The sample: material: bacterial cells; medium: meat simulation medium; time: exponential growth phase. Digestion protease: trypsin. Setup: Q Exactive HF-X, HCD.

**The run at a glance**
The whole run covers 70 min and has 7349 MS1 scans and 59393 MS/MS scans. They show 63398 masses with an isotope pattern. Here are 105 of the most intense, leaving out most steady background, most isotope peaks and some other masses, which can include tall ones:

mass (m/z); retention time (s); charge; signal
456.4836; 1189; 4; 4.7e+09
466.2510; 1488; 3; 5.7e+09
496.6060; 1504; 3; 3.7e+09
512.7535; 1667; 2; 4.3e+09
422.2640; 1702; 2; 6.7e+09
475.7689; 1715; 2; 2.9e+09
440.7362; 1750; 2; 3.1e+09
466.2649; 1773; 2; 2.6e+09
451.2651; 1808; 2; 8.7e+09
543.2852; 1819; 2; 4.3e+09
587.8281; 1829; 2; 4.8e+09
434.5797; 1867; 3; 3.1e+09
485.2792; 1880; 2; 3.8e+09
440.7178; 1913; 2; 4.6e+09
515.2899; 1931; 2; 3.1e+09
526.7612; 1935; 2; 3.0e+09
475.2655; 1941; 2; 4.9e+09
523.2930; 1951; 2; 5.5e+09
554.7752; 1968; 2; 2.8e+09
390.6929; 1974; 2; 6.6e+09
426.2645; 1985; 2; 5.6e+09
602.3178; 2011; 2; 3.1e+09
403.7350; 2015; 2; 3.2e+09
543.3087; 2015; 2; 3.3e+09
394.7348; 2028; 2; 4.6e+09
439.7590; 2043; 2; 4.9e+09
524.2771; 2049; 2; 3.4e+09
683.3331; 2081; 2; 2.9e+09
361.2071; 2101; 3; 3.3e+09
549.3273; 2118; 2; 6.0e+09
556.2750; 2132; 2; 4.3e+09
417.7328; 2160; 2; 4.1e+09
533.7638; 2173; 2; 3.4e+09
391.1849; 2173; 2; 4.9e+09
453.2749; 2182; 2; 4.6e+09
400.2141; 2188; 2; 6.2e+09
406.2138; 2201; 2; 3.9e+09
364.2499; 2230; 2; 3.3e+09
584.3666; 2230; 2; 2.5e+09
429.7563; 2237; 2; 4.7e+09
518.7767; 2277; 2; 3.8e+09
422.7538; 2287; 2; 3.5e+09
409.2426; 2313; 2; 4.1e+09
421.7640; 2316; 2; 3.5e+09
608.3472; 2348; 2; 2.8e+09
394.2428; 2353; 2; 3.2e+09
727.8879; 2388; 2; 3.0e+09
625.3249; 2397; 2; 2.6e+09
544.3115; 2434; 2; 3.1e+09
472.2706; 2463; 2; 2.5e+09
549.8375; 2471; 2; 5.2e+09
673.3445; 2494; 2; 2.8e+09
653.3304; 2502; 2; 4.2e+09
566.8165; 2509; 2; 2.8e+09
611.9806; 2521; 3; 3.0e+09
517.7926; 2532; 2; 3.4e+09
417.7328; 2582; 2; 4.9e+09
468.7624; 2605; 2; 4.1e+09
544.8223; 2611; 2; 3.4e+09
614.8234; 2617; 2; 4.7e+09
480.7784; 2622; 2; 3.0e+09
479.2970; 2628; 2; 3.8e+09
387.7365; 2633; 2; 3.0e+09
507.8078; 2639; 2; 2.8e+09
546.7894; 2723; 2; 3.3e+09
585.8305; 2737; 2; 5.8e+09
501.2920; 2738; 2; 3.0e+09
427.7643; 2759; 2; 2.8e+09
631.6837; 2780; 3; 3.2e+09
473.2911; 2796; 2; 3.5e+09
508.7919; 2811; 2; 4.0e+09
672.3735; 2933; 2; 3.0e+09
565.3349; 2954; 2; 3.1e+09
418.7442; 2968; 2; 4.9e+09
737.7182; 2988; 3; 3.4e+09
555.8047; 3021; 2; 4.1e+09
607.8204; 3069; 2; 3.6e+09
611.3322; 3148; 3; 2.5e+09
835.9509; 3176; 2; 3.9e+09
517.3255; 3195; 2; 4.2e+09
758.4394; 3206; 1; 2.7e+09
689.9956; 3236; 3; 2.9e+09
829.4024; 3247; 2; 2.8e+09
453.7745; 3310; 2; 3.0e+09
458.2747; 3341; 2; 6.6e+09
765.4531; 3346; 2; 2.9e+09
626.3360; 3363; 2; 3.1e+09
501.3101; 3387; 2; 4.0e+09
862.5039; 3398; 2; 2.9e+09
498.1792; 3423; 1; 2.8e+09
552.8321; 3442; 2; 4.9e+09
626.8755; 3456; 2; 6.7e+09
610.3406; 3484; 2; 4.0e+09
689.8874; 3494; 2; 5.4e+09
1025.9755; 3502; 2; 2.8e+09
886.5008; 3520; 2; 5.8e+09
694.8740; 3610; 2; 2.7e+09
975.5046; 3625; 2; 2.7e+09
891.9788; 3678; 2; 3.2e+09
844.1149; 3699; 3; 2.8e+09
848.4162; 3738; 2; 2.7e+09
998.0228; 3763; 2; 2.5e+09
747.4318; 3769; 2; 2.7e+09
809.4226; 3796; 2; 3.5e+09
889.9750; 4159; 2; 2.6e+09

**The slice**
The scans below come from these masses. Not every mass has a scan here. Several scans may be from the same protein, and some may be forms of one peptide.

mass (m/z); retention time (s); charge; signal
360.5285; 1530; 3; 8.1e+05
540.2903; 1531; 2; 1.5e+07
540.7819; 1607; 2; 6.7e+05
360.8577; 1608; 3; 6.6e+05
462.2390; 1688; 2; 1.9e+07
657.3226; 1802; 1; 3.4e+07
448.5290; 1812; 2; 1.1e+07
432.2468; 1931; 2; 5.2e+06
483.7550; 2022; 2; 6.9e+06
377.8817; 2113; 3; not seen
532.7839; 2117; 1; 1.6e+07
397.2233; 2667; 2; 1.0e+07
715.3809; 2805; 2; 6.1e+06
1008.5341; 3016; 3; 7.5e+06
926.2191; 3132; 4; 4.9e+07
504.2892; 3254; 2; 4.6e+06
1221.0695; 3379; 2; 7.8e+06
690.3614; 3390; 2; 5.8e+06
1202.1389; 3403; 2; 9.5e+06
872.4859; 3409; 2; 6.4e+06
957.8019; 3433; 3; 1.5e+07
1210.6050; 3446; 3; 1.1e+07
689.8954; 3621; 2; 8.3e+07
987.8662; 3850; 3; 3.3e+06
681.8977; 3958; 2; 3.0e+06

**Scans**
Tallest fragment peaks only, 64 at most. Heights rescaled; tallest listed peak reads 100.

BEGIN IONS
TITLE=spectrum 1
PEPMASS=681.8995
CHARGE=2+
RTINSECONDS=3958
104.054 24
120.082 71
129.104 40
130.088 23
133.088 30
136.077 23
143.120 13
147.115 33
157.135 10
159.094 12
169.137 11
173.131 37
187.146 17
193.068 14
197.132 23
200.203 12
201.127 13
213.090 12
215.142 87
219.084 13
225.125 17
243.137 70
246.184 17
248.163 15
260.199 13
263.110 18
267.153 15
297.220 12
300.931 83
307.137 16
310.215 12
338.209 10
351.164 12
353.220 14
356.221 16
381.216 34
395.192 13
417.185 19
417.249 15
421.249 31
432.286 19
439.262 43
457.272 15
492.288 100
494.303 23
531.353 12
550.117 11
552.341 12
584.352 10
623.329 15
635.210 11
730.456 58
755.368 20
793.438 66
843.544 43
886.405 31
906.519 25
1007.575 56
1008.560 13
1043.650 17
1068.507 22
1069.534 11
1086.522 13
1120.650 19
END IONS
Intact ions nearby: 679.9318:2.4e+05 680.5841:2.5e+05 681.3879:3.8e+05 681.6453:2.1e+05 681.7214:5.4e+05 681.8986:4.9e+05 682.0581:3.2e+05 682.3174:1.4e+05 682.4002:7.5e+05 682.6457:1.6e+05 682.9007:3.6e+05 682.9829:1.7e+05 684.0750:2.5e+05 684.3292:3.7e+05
Putative peptide: ELLTLLGMPFTK
Probability correct: 0.99
Other contenders: none found
From: Large ribosomal subunit protein uL5 (rplE, A0A9Q3SXN8)
Fragment annotation:
y4: 492.288
a2: 215.142
Imm-F: 120.082
b2: 243.137
y7: 793.438
y9: 1007.575
b4-H2O: 439.262
y1-H2O: 129.104
y1: 147.115
y8: 906.519
Imm-M: 104.054
y1-NH3: 130.088
y10: 1120.650
b2-H2O: 225.125
b3: 356.221
y5: 623.329
y2: 248.163
b4: 457.272
b5-H2O: 552.341
b3-H2O: 338.209

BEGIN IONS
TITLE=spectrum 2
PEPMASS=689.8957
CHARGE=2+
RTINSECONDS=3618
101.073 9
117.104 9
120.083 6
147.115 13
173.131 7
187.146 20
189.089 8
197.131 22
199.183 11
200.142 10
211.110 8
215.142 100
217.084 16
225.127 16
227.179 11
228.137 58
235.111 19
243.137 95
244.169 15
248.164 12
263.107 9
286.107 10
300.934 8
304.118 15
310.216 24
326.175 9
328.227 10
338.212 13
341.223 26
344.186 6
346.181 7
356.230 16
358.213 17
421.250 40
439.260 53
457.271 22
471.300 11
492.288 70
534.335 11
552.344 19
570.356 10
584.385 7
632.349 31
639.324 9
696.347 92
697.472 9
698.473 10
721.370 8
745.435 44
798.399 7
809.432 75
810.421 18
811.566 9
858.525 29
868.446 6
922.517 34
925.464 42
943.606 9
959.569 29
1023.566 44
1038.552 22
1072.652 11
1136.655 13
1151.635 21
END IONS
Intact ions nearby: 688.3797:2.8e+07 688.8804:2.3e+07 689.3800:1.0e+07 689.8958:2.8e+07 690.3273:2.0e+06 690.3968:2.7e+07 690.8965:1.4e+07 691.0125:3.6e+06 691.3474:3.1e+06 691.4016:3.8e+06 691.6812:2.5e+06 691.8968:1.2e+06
Relative to scan 1, this peptide measures about 15.99 Da heavier. Recurring here: scan 1's b2, b4, y1, y2 and y4. Moved by the same mass: scan 1's y5 to 639.324, y7 to 809.432, y8 to 922.517, y9 to 1023.566, y10 to 1136.655.
Putative peptide: ELLTLLGM[+15.9949]PFTK
Probability correct: 0.99
Other contenders: none found
From: Large ribosomal subunit protein uL5 (rplE, A0A9Q3SXN8)
Fragment annotation:
a2: 215.142
b2: 243.137
y6: 696.347
y7: 809.432
y4: 492.288
b4-H2O: 439.260
y9: 1023.566
y7-CH4SO: 745.435
y8: 922.517
y6-CH4SO: 632.349
y9-CH4SO: 959.569
b4: 457.271
b5-H2O: 552.344
b2-H2O: 225.127
b3-H2O: 338.212
y1: 147.115
y10: 1136.655
y2: 248.164
int LL-CO: 199.183
int LL: 227.179
y10-CH4SO: 1072.652
b5: 570.356
a3: 328.227
y5: 639.324
int PFT: 346.181
Imm-F: 120.083
Further peaks fit a co-eluting peptide: TDSMMLLLINPK/2 at m/z 688.38, with b2 217.084, y2 244.169, b3 304.118, y3 358.213, y4 471.300, y5 584.385, y6 697.472

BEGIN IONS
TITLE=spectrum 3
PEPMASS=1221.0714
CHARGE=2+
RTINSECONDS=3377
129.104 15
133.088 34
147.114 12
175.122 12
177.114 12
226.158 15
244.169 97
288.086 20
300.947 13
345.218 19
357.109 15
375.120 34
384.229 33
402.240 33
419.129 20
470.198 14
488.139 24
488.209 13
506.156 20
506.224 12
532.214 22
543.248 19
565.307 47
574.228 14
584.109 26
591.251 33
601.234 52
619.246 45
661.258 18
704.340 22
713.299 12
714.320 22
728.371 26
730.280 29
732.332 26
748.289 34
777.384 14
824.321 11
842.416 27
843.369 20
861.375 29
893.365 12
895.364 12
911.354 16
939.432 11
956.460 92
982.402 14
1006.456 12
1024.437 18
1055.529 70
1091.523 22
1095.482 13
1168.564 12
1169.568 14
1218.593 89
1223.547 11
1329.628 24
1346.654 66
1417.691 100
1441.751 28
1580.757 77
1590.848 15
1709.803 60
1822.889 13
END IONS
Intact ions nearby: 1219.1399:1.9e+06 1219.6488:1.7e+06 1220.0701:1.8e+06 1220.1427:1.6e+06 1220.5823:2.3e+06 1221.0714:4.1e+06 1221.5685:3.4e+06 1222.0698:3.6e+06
Putative peptide: unknown

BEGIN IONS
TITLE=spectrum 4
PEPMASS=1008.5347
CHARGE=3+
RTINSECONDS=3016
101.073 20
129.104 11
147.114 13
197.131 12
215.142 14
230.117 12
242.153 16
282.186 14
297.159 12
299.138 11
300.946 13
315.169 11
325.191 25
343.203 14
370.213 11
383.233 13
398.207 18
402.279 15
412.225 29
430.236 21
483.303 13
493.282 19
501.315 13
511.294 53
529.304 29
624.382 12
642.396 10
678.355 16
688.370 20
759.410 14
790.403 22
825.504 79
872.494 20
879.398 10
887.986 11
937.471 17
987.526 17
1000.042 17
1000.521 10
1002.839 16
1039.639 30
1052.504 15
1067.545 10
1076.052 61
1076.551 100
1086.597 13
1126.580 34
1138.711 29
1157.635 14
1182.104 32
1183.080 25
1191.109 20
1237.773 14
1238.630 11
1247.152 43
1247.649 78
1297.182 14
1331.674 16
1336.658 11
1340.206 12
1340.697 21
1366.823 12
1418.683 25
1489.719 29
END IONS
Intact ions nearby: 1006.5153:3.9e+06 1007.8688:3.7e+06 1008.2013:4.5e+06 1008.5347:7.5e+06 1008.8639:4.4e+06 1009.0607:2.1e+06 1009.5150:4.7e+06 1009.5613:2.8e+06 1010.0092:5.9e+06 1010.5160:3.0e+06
Putative peptide: LTQSVIQTPGSSEHQTGLAVDLAGNDALAK with an M+2 precursor
Probability correct: 0.70
Other contenders: LTQSVIQ[+0.9840]TPGSSEHQTGLAVDLAGNDALAK with an M+1 precursor, probability 0.15
The 1 Da shift has two readings: isotope or deamidation.
From: M15 family metallopeptidase (KIJ12_00625, A0A9Q3XUK8)
Fragment annotation (top candidate):
y22++ M+1: 1076.551
y25++ M+1: 1247.649
y22++: 1076.052
b5-H2O: 511.294
y25++: 1247.152
y23++: 1126.580
y24-NH3++: 1182.104
b4-H2O: 412.225
b5: 529.304
b3-H2O: 325.191
y27++ M+1: 1340.697
b4: 430.236
y9: 872.494
Imm-Q: 101.073
y7: 688.370
y10: 987.526
y27-NH3++: 1331.674
int GLA: 242.153
y4: 402.279
y12: 1157.635
b2: 215.142
y8: 759.410
b3: 343.203
y1: 147.114
y11: 1086.597
b2-H2O: 197.131
b6-H2O: 624.382
int QSV-H2O: 297.159
y27++: 1340.206
y1-H2O: 129.104
int QSV: 315.169
y25-NH3++: 1238.630
y22-NH3++: 1067.545
b6: 642.396

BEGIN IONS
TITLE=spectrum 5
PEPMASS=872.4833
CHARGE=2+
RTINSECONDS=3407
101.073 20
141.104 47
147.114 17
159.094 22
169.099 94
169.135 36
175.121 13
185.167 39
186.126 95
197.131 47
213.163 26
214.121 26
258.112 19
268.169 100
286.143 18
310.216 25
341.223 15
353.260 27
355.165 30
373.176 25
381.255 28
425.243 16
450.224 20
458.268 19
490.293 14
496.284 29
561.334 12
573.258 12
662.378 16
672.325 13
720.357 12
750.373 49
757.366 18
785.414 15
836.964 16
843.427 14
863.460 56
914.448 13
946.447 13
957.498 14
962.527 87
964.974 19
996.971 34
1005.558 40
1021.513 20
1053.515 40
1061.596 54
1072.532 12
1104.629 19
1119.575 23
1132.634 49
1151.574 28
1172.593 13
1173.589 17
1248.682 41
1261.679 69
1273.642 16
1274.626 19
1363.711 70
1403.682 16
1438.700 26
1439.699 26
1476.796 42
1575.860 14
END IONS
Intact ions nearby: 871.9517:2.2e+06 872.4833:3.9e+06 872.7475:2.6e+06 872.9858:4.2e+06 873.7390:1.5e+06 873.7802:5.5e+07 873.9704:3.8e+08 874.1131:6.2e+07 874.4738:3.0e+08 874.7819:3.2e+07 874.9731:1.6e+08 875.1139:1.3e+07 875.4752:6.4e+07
Putative peptide: VPAIDGSVTELTATLEK
Probability correct: 0.75
Other contenders: none found
Fragment annotation:
b3: 268.169
y13: 1363.711
b2: 197.131
y14: 1476.796
y12: 1248.682
y9: 1005.558
a2: 169.135
b5: 496.284
b4: 381.255
a4: 353.260
int IDGS: 373.176
y10: 1104.629
int IDG: 286.143
y1: 147.114
y6: 662.378
y4: 490.293
y5: 561.334

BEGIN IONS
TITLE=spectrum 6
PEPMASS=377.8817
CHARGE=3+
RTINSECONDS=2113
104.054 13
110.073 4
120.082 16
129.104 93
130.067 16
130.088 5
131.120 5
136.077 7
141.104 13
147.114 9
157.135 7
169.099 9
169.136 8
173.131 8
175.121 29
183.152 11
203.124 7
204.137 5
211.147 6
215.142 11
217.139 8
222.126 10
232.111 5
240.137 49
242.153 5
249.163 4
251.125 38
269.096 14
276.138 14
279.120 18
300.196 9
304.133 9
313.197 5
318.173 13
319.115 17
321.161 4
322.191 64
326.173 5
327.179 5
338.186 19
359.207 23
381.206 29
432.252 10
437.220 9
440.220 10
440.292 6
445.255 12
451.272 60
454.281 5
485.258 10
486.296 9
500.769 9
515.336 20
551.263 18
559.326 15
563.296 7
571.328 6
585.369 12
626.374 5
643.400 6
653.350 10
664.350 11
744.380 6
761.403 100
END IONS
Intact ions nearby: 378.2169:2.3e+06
Putative peptide: IEKPLNDFR
Probability correct: 0.99
Other contenders: none found
From: M15 family metallopeptidase (KIJ12_00625, A0A9Q3XUK8)
Fragment annotation:
y6: 761.403
y2: 322.191
y6++: 381.206
y1: 175.121
y4: 551.263
Imm-F: 120.082
y4++: 276.138
y7++: 445.255
y5: 664.350
a2: 215.142
int PLND: 440.220
y8-H2O++: 500.769
y3: 437.220
y6-NH3: 744.380

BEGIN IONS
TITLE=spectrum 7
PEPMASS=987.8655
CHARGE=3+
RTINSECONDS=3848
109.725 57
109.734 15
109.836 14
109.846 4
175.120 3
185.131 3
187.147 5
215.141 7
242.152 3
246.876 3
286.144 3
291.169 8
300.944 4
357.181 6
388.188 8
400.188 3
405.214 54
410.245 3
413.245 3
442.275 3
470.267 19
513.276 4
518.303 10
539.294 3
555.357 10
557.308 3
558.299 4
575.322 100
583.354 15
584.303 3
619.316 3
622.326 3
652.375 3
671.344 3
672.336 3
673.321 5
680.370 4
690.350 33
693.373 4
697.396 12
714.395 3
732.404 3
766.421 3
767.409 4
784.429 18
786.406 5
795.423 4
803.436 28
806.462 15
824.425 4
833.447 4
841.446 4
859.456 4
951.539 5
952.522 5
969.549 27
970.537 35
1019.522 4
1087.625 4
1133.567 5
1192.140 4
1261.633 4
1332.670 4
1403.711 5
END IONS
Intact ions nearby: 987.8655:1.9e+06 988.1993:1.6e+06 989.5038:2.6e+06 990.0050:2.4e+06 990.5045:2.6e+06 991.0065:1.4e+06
Putative peptide: NHSIQLLPAIQETIAAQNWTLTDIDR
Probability correct: 0.90
Other contenders: none found
From: Inactive homolog of metal-dependent proteases, putative molecular chaperone (C122C_1478, A0ABM9V7N3)
Fragment annotation:
b7: 806.462
y12: 1403.711
y9: 1133.567
y11: 1332.670
y7: 833.447
b10: 1087.625
b6: 693.373
y8: 1019.522
y10: 1261.633
y5: 619.316
b13-H2O++: 714.395
y10-H2O++: 622.326
y6: 732.404
y1: 175.120

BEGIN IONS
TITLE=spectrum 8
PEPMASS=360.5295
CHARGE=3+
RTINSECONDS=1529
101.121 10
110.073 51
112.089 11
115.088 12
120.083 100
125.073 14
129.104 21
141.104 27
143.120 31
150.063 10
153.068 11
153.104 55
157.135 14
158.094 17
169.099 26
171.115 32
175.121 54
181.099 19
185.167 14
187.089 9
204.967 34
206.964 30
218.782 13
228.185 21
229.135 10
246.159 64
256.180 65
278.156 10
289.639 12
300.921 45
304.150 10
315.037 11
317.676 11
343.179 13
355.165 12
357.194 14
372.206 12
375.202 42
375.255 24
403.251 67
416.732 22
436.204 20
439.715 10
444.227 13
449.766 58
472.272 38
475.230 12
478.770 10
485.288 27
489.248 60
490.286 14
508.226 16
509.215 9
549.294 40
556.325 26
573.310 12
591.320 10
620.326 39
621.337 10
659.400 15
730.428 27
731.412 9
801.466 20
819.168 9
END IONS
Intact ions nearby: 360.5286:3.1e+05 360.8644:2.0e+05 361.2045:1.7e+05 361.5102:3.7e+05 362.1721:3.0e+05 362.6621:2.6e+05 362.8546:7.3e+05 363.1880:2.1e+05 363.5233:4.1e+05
Putative peptide: RVFSTNEAR
Probability correct: 0.99
Other contenders: none found
From: Inactive homolog of metal-dependent proteases, putative molecular chaperone (C122C_1478, A0ABM9V7N3)
Fragment annotation:
Imm-F: 120.083
b3: 403.251
b2: 256.180
y2: 246.159
y4: 489.248
y1: 175.121
y3: 375.202
b4-H2O: 472.272
a3: 375.255
a2: 228.185
y1-NH3: 158.094
b4: 490.286
y3-H2O: 357.194
b8-H2O++: 444.227
Imm-R-NH3: 112.089
y2-NH3: 229.135

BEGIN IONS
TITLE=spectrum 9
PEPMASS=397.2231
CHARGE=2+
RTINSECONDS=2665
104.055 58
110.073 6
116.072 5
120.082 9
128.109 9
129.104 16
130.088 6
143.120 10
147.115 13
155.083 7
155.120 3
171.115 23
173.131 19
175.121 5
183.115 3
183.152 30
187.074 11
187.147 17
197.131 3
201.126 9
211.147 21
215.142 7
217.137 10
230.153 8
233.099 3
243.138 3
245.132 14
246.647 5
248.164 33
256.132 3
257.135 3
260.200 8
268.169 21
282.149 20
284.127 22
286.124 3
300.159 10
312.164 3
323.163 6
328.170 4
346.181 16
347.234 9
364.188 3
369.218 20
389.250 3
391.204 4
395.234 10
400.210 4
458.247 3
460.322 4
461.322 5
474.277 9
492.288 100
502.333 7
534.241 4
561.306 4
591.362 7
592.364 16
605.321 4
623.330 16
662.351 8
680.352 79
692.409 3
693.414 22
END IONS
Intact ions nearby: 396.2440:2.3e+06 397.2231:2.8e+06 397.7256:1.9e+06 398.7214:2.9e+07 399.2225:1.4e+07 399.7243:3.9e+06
Relative to scan 1, the neutral mass is about 569.35 Da lighter. Recurring here: that scan's y1, y2, y4 and y5.
Putative peptide: LGMPFTK
Probability correct: 0.99
Other contenders: none found
From: Large ribosomal subunit protein uL5 (rplE, A0A9Q3SXN8)
Fragment annotation:
y4: 492.288
y6: 680.352
Imm-M: 104.055
y2: 248.164
b2: 171.115
y5: 623.330
int PFT: 346.181
y1-H2O: 129.104
int PF: 245.132
y1: 147.115
y3: 395.234
a2: 143.120
int PF-CO: 217.137
Imm-F: 120.082
y4-H2O: 474.277
y2-H2O: 230.153
y1-NH3: 130.088
y4++: 246.647
y5-H2O: 605.321
int PFT-H2O: 328.170
int GMP: 286.124

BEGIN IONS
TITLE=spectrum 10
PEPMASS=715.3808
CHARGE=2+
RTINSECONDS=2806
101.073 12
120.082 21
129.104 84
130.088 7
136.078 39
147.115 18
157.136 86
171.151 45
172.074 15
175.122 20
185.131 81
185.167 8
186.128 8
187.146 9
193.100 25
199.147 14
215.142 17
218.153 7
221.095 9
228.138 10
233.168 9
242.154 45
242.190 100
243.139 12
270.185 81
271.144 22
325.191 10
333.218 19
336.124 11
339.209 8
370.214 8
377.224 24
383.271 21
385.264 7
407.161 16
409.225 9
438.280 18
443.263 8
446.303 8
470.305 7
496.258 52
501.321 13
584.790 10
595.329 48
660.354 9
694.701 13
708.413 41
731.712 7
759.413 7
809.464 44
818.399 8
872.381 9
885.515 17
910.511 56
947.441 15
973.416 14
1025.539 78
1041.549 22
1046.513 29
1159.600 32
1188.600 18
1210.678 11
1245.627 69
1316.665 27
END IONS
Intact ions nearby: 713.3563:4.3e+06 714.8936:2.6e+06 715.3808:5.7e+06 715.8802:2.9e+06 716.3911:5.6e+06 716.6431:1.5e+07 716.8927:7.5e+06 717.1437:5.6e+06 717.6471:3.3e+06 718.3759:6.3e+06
Putative peptide: IAGYDTTLVSAYR
Probability correct: 0.99
Other contenders: none found
From: M15 family metallopeptidase (KIJ12_00625, A0A9Q3XUK8)
Fragment annotation:
a2: 157.136
b2: 185.131
y9: 1025.539
y11: 1245.627
y8: 910.511
y4: 496.258
y5: 595.329
b3: 242.154
y7: 809.464
y6: 708.413
Imm-Y: 136.078
y12: 1316.665
int GY-CO: 193.100
y1: 175.122
y10: 1188.600
int TL: 215.142
int AGYD: 407.161
int GYD: 336.124
int TL-CO: 187.146
y3: 409.225
int GY: 221.095

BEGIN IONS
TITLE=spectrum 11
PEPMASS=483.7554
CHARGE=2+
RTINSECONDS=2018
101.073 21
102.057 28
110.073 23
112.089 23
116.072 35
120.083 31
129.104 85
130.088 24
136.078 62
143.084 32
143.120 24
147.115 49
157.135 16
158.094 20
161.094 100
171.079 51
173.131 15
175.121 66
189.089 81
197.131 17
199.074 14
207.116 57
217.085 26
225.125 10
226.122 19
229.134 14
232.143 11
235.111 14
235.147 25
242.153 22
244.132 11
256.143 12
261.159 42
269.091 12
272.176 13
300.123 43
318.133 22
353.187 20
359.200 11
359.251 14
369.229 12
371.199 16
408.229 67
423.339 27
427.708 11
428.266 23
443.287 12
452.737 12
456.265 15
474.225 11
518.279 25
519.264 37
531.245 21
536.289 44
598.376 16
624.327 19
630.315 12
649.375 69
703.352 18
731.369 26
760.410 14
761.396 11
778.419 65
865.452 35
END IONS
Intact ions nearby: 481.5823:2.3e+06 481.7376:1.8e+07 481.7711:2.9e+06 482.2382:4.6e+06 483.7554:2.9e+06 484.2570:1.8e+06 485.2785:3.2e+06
Putative peptide: TSEIQFNK
Probability correct: 0.99
Other contenders: none found
From: M15 family metallopeptidase (KIJ12_00625, A0A9Q3XUK8)
Fragment annotation:
a2: 161.094
y1-H2O: 129.104
b2: 189.089
y5: 649.375
y3: 408.229
y6: 778.419
b2-H2O: 171.079
y1: 147.115
y4: 536.289
b3-H2O: 300.123
y2: 261.159
y4-NH3: 519.264
y7: 865.452
Imm-F: 120.083
Imm-E: 102.057
int SE: 217.085
y4-H2O: 518.279
y1-NH3: 130.088
int IQ: 242.153
b3: 318.133
Imm-Q: 101.073
int EIQ-H2O: 353.187
int EIQ: 371.199
y6-H2O: 760.410
int SE-H2O: 199.074
y6-NH3: 761.396
y2-NH3: 244.132

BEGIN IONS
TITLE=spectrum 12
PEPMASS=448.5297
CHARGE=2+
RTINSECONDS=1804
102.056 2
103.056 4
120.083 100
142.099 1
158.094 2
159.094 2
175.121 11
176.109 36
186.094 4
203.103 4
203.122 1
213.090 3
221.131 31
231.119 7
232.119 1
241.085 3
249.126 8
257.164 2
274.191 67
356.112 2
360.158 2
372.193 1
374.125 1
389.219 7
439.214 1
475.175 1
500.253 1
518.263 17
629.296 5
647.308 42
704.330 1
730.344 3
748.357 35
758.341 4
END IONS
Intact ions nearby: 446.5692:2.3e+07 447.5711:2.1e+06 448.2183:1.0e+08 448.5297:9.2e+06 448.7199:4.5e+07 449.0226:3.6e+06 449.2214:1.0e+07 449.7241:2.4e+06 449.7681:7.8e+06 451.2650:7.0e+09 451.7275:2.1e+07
Putative peptide: unidentified

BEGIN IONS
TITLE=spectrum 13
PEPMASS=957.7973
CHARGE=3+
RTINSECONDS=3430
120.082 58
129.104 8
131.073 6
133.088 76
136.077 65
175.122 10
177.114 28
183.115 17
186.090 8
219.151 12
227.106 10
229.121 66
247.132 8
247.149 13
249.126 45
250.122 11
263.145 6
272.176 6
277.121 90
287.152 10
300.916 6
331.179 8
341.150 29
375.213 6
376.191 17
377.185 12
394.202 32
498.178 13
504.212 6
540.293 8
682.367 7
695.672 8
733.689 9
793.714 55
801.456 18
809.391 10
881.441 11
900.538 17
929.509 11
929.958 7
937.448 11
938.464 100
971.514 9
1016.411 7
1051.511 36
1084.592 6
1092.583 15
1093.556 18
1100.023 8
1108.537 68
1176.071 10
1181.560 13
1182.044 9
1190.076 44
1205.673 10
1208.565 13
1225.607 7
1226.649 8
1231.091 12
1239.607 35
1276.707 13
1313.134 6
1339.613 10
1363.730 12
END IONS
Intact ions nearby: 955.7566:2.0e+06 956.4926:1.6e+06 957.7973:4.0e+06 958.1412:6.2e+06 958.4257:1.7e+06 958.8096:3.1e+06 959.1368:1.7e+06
Putative peptide: KTQAELNWLAAHPGEDNPENYVFEV
Probability correct: 0.90
Other contenders: none found
From: Inactive homolog of metal-dependent proteases, putative molecular chaperone (C122C_1478, A0ABM9V7N3)
Fragment annotation:
b17++: 938.464
int FE: 277.121
b20++: 1108.537
y2-H2O: 229.121
Imm-Y: 136.077
Imm-F: 120.082
int FE-CO: 249.126
b21++: 1190.076
b19++: 1051.511
b22++: 1239.607
y3: 394.202
int NPE: 341.150
y3-H2O: 376.191
int VF: 247.149
b21-NH3++: 1181.560
b22-NH3++: 1231.091
int VF-CO: 219.151
b12: 1363.730
b16++: 881.441
int PE: 227.106
b8: 971.514
y2: 247.132
b20-NH3++: 1100.023
b12++: 682.367
b17-NH3++: 929.958
int PENY: 504.212
b23++: 1313.134
b9: 1084.592
Further peaks fit a co-eluting peptide: NAEDFMDGVQGDLFSDR/2 at m/z 958.42, with y1 175.122, b2 186.090, y3 377.185, y7 809.391, y8 937.448, y11 1208.565, y12 1339.613

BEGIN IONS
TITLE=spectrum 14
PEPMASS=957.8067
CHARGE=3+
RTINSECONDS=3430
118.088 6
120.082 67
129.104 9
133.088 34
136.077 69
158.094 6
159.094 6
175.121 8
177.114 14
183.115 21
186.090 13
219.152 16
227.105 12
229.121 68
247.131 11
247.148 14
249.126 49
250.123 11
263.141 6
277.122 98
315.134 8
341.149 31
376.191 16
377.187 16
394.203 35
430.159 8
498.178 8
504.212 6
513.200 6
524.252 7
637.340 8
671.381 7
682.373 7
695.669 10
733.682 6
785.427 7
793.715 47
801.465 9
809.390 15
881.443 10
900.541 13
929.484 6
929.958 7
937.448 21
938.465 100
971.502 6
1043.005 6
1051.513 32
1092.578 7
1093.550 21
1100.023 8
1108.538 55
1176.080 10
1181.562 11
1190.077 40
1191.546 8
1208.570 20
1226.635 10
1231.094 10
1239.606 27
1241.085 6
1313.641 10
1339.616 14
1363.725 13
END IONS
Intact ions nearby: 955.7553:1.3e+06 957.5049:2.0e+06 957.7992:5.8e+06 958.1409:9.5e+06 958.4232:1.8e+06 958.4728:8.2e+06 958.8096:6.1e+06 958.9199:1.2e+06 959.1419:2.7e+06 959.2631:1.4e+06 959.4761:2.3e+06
Same precursor as scan 13 and at about the same time. Shared peaks include that scan's b16++, b17++, b19++, b20++, b21++, b22++, y2 and y3.
Putative peptide: KTQAELNWLAAHPGEDNPENYVFEV
Probability correct: 0.99
Other contenders: none found
From: Inactive homolog of metal-dependent proteases, putative molecular chaperone (C122C_1478, A0ABM9V7N3)
Fragment annotation:
b17++: 938.465
int FE: 277.122
Imm-Y: 136.077
y2-H2O: 229.121
Imm-F: 120.082
b20++: 1108.538
int FE-CO: 249.126
b21++: 1190.077
y3: 394.203
b19++: 1051.513
int NPE: 341.149
b22++: 1239.606
y3-H2O: 376.191
int VF-CO: 219.152
int NYV: 377.187
int VF: 247.148
b12: 1363.725
int PE: 227.105
b21-NH3++: 1181.562
y2: 247.131
b22-NH3++: 1231.094
b16++: 881.443
b20-NH3++: 1100.023
b17-NH3++: 929.958
b12++: 682.373
b7: 785.427
b6: 671.381
int PGEDN: 513.200
Imm-W: 159.094
b8: 971.502
y1: 118.088
int YV: 263.141
b19-NH3++: 1043.005
int PENY: 504.212
Further peaks fit a co-eluting peptide: NAEDFMDGVQGDLFSDR/2 at m/z 958.42, with y1 175.121, b2 186.090, b3 315.134, y4 524.252, y5 637.340, y7 809.390, y8 937.448, y11 1208.570, y12 1339.616

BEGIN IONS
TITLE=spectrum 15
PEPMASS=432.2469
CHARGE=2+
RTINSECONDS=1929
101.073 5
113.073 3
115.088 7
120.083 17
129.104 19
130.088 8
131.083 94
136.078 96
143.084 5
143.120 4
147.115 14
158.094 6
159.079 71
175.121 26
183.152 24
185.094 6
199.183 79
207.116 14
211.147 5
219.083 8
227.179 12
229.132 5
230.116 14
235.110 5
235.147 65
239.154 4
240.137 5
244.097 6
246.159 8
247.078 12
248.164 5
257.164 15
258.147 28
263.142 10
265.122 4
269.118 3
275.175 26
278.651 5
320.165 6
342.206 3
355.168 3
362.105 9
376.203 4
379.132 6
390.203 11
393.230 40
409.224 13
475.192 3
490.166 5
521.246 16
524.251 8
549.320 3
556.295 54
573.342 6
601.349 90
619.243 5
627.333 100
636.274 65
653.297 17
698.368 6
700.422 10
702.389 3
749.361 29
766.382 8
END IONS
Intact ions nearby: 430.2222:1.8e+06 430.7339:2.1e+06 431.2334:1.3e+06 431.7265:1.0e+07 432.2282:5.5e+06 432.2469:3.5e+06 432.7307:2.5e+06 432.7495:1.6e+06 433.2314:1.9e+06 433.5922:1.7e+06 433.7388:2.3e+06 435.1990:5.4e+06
Putative peptide: YVGIANAR
Probability correct: 0.99
Other contenders: none found
From: M15 family metallopeptidase (KIJ12_00625, A0A9Q3XUK8)
Fragment annotation:
Imm-Y: 136.078
y6: 601.349
a2: 235.147
y1: 175.121
b2: 263.142
y7: 700.422
y2: 246.159
y1-NH3: 158.094
b3: 320.165
y2-NH3: 229.132

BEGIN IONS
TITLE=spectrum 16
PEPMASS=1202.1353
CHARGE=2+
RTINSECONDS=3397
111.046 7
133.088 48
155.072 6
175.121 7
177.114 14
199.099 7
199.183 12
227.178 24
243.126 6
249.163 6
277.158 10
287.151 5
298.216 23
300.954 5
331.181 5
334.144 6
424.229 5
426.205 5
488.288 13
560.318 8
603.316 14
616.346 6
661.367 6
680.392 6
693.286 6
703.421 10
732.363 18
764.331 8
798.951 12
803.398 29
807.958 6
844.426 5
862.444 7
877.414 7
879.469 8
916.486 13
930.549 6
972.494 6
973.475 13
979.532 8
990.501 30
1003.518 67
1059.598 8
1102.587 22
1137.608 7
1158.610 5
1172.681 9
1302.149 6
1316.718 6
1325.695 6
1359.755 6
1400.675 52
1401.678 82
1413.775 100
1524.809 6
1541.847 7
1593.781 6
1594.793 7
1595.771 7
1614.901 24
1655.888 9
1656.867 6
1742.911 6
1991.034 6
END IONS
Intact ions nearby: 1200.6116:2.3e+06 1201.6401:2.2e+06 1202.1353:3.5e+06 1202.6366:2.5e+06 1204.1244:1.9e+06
Putative peptide: ILAFDTSNQPLTVSLAEDNQVK
Probability correct: 0.99
Other contenders: none found
From: Inactive homolog of metal-dependent proteases, putative molecular chaperone (C122C_1478, A0ABM9V7N3)
Fragment annotation:
y13: 1413.775
y9: 1003.518
b9: 990.501
y7: 803.398
b2: 227.178
b3: 298.216
y10: 1102.587
y6: 732.363
y5: 603.316
y8: 916.486
y4: 488.288
b9-NH3: 973.475
a2: 199.183
y15: 1655.888
b5: 560.318
b8: 862.444
y14: 1541.847
y14-NH3: 1524.809
y16: 1742.911
b9-H2O: 972.494
int AFD: 334.144
b6: 661.367
y12: 1316.718
b8-H2O: 844.426

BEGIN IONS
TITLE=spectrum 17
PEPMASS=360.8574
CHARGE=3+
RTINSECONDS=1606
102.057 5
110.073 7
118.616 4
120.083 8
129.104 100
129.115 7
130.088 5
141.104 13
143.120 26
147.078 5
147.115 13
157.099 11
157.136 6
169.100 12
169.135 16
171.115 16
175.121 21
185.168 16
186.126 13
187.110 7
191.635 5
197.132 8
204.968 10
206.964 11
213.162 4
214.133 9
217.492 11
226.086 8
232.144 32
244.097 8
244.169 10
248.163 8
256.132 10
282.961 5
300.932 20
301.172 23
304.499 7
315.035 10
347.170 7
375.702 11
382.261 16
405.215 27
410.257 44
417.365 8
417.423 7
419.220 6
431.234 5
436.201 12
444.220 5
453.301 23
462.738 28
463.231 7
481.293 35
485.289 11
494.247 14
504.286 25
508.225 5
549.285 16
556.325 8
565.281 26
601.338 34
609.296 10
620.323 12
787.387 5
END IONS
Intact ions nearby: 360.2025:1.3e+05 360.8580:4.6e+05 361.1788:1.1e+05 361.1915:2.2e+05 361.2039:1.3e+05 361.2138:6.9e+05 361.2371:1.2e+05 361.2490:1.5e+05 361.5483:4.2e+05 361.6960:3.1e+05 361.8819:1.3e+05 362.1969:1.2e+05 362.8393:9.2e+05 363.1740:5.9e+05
Putative peptide: GVSSK[+57.0215]AFDGR
Probability correct: 0.90
Other contenders: none found
From: Large ribosomal subunit protein uL5 (rplE, A0A9Q3SXN8)
Fragment annotation:
a2: 129.104
y2: 232.144
y8++: 462.738
y5: 565.281
y1: 175.121
y4: 494.247
y6++: 375.702
b2: 157.099
y2-H2O: 214.133
Imm-F: 120.083
Imm-R: 129.115
y3: 347.170
y7++: 419.220
int SSK[+57.0215]A: 431.234

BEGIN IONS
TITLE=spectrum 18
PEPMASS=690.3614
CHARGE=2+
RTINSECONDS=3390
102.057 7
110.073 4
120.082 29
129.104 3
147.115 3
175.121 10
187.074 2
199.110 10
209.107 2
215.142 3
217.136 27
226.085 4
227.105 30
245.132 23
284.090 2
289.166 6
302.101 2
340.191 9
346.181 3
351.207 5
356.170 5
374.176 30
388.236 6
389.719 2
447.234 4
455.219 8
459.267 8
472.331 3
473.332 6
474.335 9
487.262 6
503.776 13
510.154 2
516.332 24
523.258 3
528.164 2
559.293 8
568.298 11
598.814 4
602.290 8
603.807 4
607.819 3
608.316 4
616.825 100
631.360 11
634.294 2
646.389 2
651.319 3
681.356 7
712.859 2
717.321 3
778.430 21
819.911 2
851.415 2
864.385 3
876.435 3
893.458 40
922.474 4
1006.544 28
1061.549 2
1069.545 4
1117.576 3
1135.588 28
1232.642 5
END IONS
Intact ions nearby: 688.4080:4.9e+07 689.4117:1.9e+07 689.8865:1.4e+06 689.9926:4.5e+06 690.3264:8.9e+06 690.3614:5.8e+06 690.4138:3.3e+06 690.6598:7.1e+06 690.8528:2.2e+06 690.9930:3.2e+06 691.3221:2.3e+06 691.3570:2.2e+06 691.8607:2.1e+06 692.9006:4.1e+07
Putative peptide: FPEIDFDKVNR
Probability correct: 0.99
Other contenders: none found
From: Large ribosomal subunit protein uL5 (rplE, A0A9Q3SXN8)
Fragment annotation:
y10++: 616.825
y7: 893.458
b3: 374.176
int PE: 227.105
Imm-F: 120.082
y8: 1006.544
y9: 1135.588
a2: 217.136
y4: 516.332
b2: 245.132
y6: 778.430
y8++: 503.776
y9++: 568.298
y5: 631.360
y1: 175.121
int PE-CO: 199.110
int PEI: 340.191
y9-H2O++: 559.293
a4: 459.267
int PEID: 455.219
b5: 602.290
Imm-E: 102.057
precursor-H2O++: 681.356
y3: 388.236
y2: 289.166
b4: 487.262
y10: 1232.642
y10-NH3++: 608.316
y7++: 447.234
y10-H2O++: 607.819
y9-H2O: 1117.576
y7-NH3: 876.435
a3: 346.181
b7: 864.385
int PEIDFD: 717.321
y6++: 389.719

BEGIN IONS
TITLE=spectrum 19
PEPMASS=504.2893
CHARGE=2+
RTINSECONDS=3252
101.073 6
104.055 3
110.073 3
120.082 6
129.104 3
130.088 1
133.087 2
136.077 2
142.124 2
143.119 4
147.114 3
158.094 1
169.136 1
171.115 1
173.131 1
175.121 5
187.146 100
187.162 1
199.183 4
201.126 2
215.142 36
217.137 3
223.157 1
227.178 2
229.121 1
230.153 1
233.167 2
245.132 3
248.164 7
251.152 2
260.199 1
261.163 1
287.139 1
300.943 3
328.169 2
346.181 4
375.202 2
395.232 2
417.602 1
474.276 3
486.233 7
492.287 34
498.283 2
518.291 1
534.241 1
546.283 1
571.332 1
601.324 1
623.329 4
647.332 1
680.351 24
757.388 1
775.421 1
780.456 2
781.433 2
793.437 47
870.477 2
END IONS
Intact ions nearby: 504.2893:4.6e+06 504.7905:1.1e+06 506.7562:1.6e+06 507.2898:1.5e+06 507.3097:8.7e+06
Against scan 9, the neutral mass is about 214.13 Da heavier. The peaks in common include that scan's y1, y2, y3, y4, y5 and y6.
Putative peptide: TLLGMPFTK
Probability correct: 0.99
Other contenders: none found
From: Large ribosomal subunit protein uL5 (rplE, A0A9Q3SXN8)
Fragment annotation:
a2: 187.146
y7: 793.437
b2: 215.142
y4: 492.287
y6: 680.351
y2: 248.164
Imm-F: 120.082
int LL-CO: 199.183
int PFT: 346.181
int LG-CO: 143.119
y5: 623.329
Imm-M: 104.055
y1: 147.114
y1-H2O: 129.104
y4-H2O: 474.276
int PF: 245.132
int PF-CO: 217.137
b5-H2O: 498.283
int PFT-H2O: 328.169
y3: 395.232
int LL: 227.178
y1-NH3: 130.088
y2-H2O: 230.153
int LG: 171.115
y7-H2O: 775.421

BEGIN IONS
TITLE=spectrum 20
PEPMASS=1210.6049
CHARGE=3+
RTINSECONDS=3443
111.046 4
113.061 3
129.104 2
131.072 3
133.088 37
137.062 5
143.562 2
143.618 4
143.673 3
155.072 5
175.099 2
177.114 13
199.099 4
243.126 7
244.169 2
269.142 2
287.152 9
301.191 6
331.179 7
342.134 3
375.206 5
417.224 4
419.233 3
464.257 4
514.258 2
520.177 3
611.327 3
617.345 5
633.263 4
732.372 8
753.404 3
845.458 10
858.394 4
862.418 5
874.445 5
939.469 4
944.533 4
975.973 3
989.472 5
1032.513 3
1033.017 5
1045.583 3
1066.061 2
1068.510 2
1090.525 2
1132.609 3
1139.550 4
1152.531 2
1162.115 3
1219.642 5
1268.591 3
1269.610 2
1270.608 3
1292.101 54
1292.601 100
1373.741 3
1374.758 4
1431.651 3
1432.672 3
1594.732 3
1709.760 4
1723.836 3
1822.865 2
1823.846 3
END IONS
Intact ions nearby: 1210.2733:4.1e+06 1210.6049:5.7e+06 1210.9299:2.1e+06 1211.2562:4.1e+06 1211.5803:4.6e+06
Putative peptide: no confident match

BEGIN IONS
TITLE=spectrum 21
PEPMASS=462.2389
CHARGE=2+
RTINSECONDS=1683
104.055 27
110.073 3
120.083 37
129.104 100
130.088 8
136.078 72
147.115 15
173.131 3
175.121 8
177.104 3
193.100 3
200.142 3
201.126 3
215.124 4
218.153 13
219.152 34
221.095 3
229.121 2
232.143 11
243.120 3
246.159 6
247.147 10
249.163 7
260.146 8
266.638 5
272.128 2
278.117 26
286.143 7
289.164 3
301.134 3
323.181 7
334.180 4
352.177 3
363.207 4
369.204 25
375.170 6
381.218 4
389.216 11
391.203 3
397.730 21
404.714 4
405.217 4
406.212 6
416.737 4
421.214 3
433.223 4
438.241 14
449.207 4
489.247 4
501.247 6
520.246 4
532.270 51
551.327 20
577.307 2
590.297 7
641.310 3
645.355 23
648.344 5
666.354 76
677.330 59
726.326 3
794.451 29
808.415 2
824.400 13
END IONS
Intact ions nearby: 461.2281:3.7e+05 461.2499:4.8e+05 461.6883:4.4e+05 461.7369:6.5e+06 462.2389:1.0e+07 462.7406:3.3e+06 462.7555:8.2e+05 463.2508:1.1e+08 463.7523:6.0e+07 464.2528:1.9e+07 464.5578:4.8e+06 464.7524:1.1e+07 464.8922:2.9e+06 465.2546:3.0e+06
Compared with scan 8, this peptide measures about 156.10 Da lighter. Recurring here: that scan's y1, y2 and y4. Shifted by that mass: that scan's b3 to 247.147 (b2 here), b4 to 334.180 (b3 here).
Putative peptide: VFSTNEAR
Probability correct: 0.90
Other contenders: none found
From: Inactive homolog of metal-dependent proteases, putative molecular chaperone (C122C_1478, A0ABM9V7N3)
Fragment annotation:
y6: 677.330
Imm-F: 120.083
a2: 219.152
y7: 824.400
b2: 247.147
y1: 175.121
y5: 590.297
y2: 246.159
y4: 489.247
b3: 334.180
Further peaks fit a co-eluting peptide: GGYLYHGR/2 at m/z 461.74, with y2 232.143, b3 278.117, y3 369.204, b4 391.203, y4 532.270, y5 645.355, y6 808.415

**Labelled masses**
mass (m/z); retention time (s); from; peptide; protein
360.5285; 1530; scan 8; RVFSTNEAR; Inactive homolog of metal-dependent proteases, putative molecular chaperone (A0ABM9V7N3)
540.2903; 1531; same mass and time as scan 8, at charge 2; RVFSTNEAR; Inactive homolog of metal-dependent proteases, putative molecular chaperone (A0ABM9V7N3)
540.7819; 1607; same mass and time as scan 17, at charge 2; GVSSK[+57.0215]AFDGR; rplE
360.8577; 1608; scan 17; GVSSK[+57.0215]AFDGR; rplE
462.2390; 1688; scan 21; VFSTNEAR; Inactive homolog of metal-dependent proteases, putative molecular chaperone (A0ABM9V7N3)
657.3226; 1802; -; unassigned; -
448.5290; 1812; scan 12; unassigned; -
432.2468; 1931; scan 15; YVGIANAR; M15 family metallopeptidase (A0A9Q3XUK8)
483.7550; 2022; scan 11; TSEIQFNK; M15 family metallopeptidase (A0A9Q3XUK8)
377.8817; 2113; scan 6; IEKPLNDFR; M15 family metallopeptidase (A0A9Q3XUK8)
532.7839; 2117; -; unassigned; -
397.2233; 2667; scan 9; LGMPFTK; rplE
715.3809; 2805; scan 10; IAGYDTTLVSAYR; M15 family metallopeptidase (A0A9Q3XUK8)
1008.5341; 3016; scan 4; LTQSVIQTPGSSEHQTGLAVDLAGNDALAK with an M+2 precursor (uncertain); M15 family metallopeptidase (A0A9Q3XUK8)
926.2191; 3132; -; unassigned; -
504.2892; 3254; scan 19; TLLGMPFTK; rplE
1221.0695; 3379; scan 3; unassigned; -
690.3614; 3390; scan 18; FPEIDFDKVNR; rplE
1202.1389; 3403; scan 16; ILAFDTSNQPLTVSLAEDNQVK; Inactive homolog of metal-dependent proteases, putative molecular chaperone (A0ABM9V7N3)
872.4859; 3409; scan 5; VPAIDGSVTELTATLEK (uncertain); -
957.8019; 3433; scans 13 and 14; KTQAELNWLAAHPGEDNPENYVFEV; Inactive homolog of metal-dependent proteases, putative molecular chaperone (A0ABM9V7N3)
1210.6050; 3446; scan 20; unassigned; -
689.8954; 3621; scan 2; ELLTLLGM[+15.9949]PFTK; rplE
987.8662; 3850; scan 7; NHSIQLLPAIQETIAAQNWTLTDIDR; Inactive homolog of metal-dependent proteases, putative molecular chaperone (A0ABM9V7N3)
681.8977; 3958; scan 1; ELLTLLGMPFTK; rplE

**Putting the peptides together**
- Scans 1, 2, 9, 17, 18 and 19: 5 peptides of Large ribosomal subunit protein uL5 (rplE, A0A9Q3SXN8). These scans cover residues 117-126, 139-149 and 169-180 of its 180 residues.
- Scans 4, 6, 10, 11 and 15: 5 peptides of M15 family metallopeptidase (KIJ12_00625, A0A9Q3XUK8). These scans cover residues 75-82, 94-102, 107-119, 148-177 and 228-235 of its 257 residues.
- Scans 7, 8, 13, 14, 16 and 21: 5 peptides of Inactive homolog of metal-dependent proteases, putative molecular chaperone (C122C_1478, A0ABM9V7N3). These scans cover residues 3-59 and 212-236 of its 236 residues.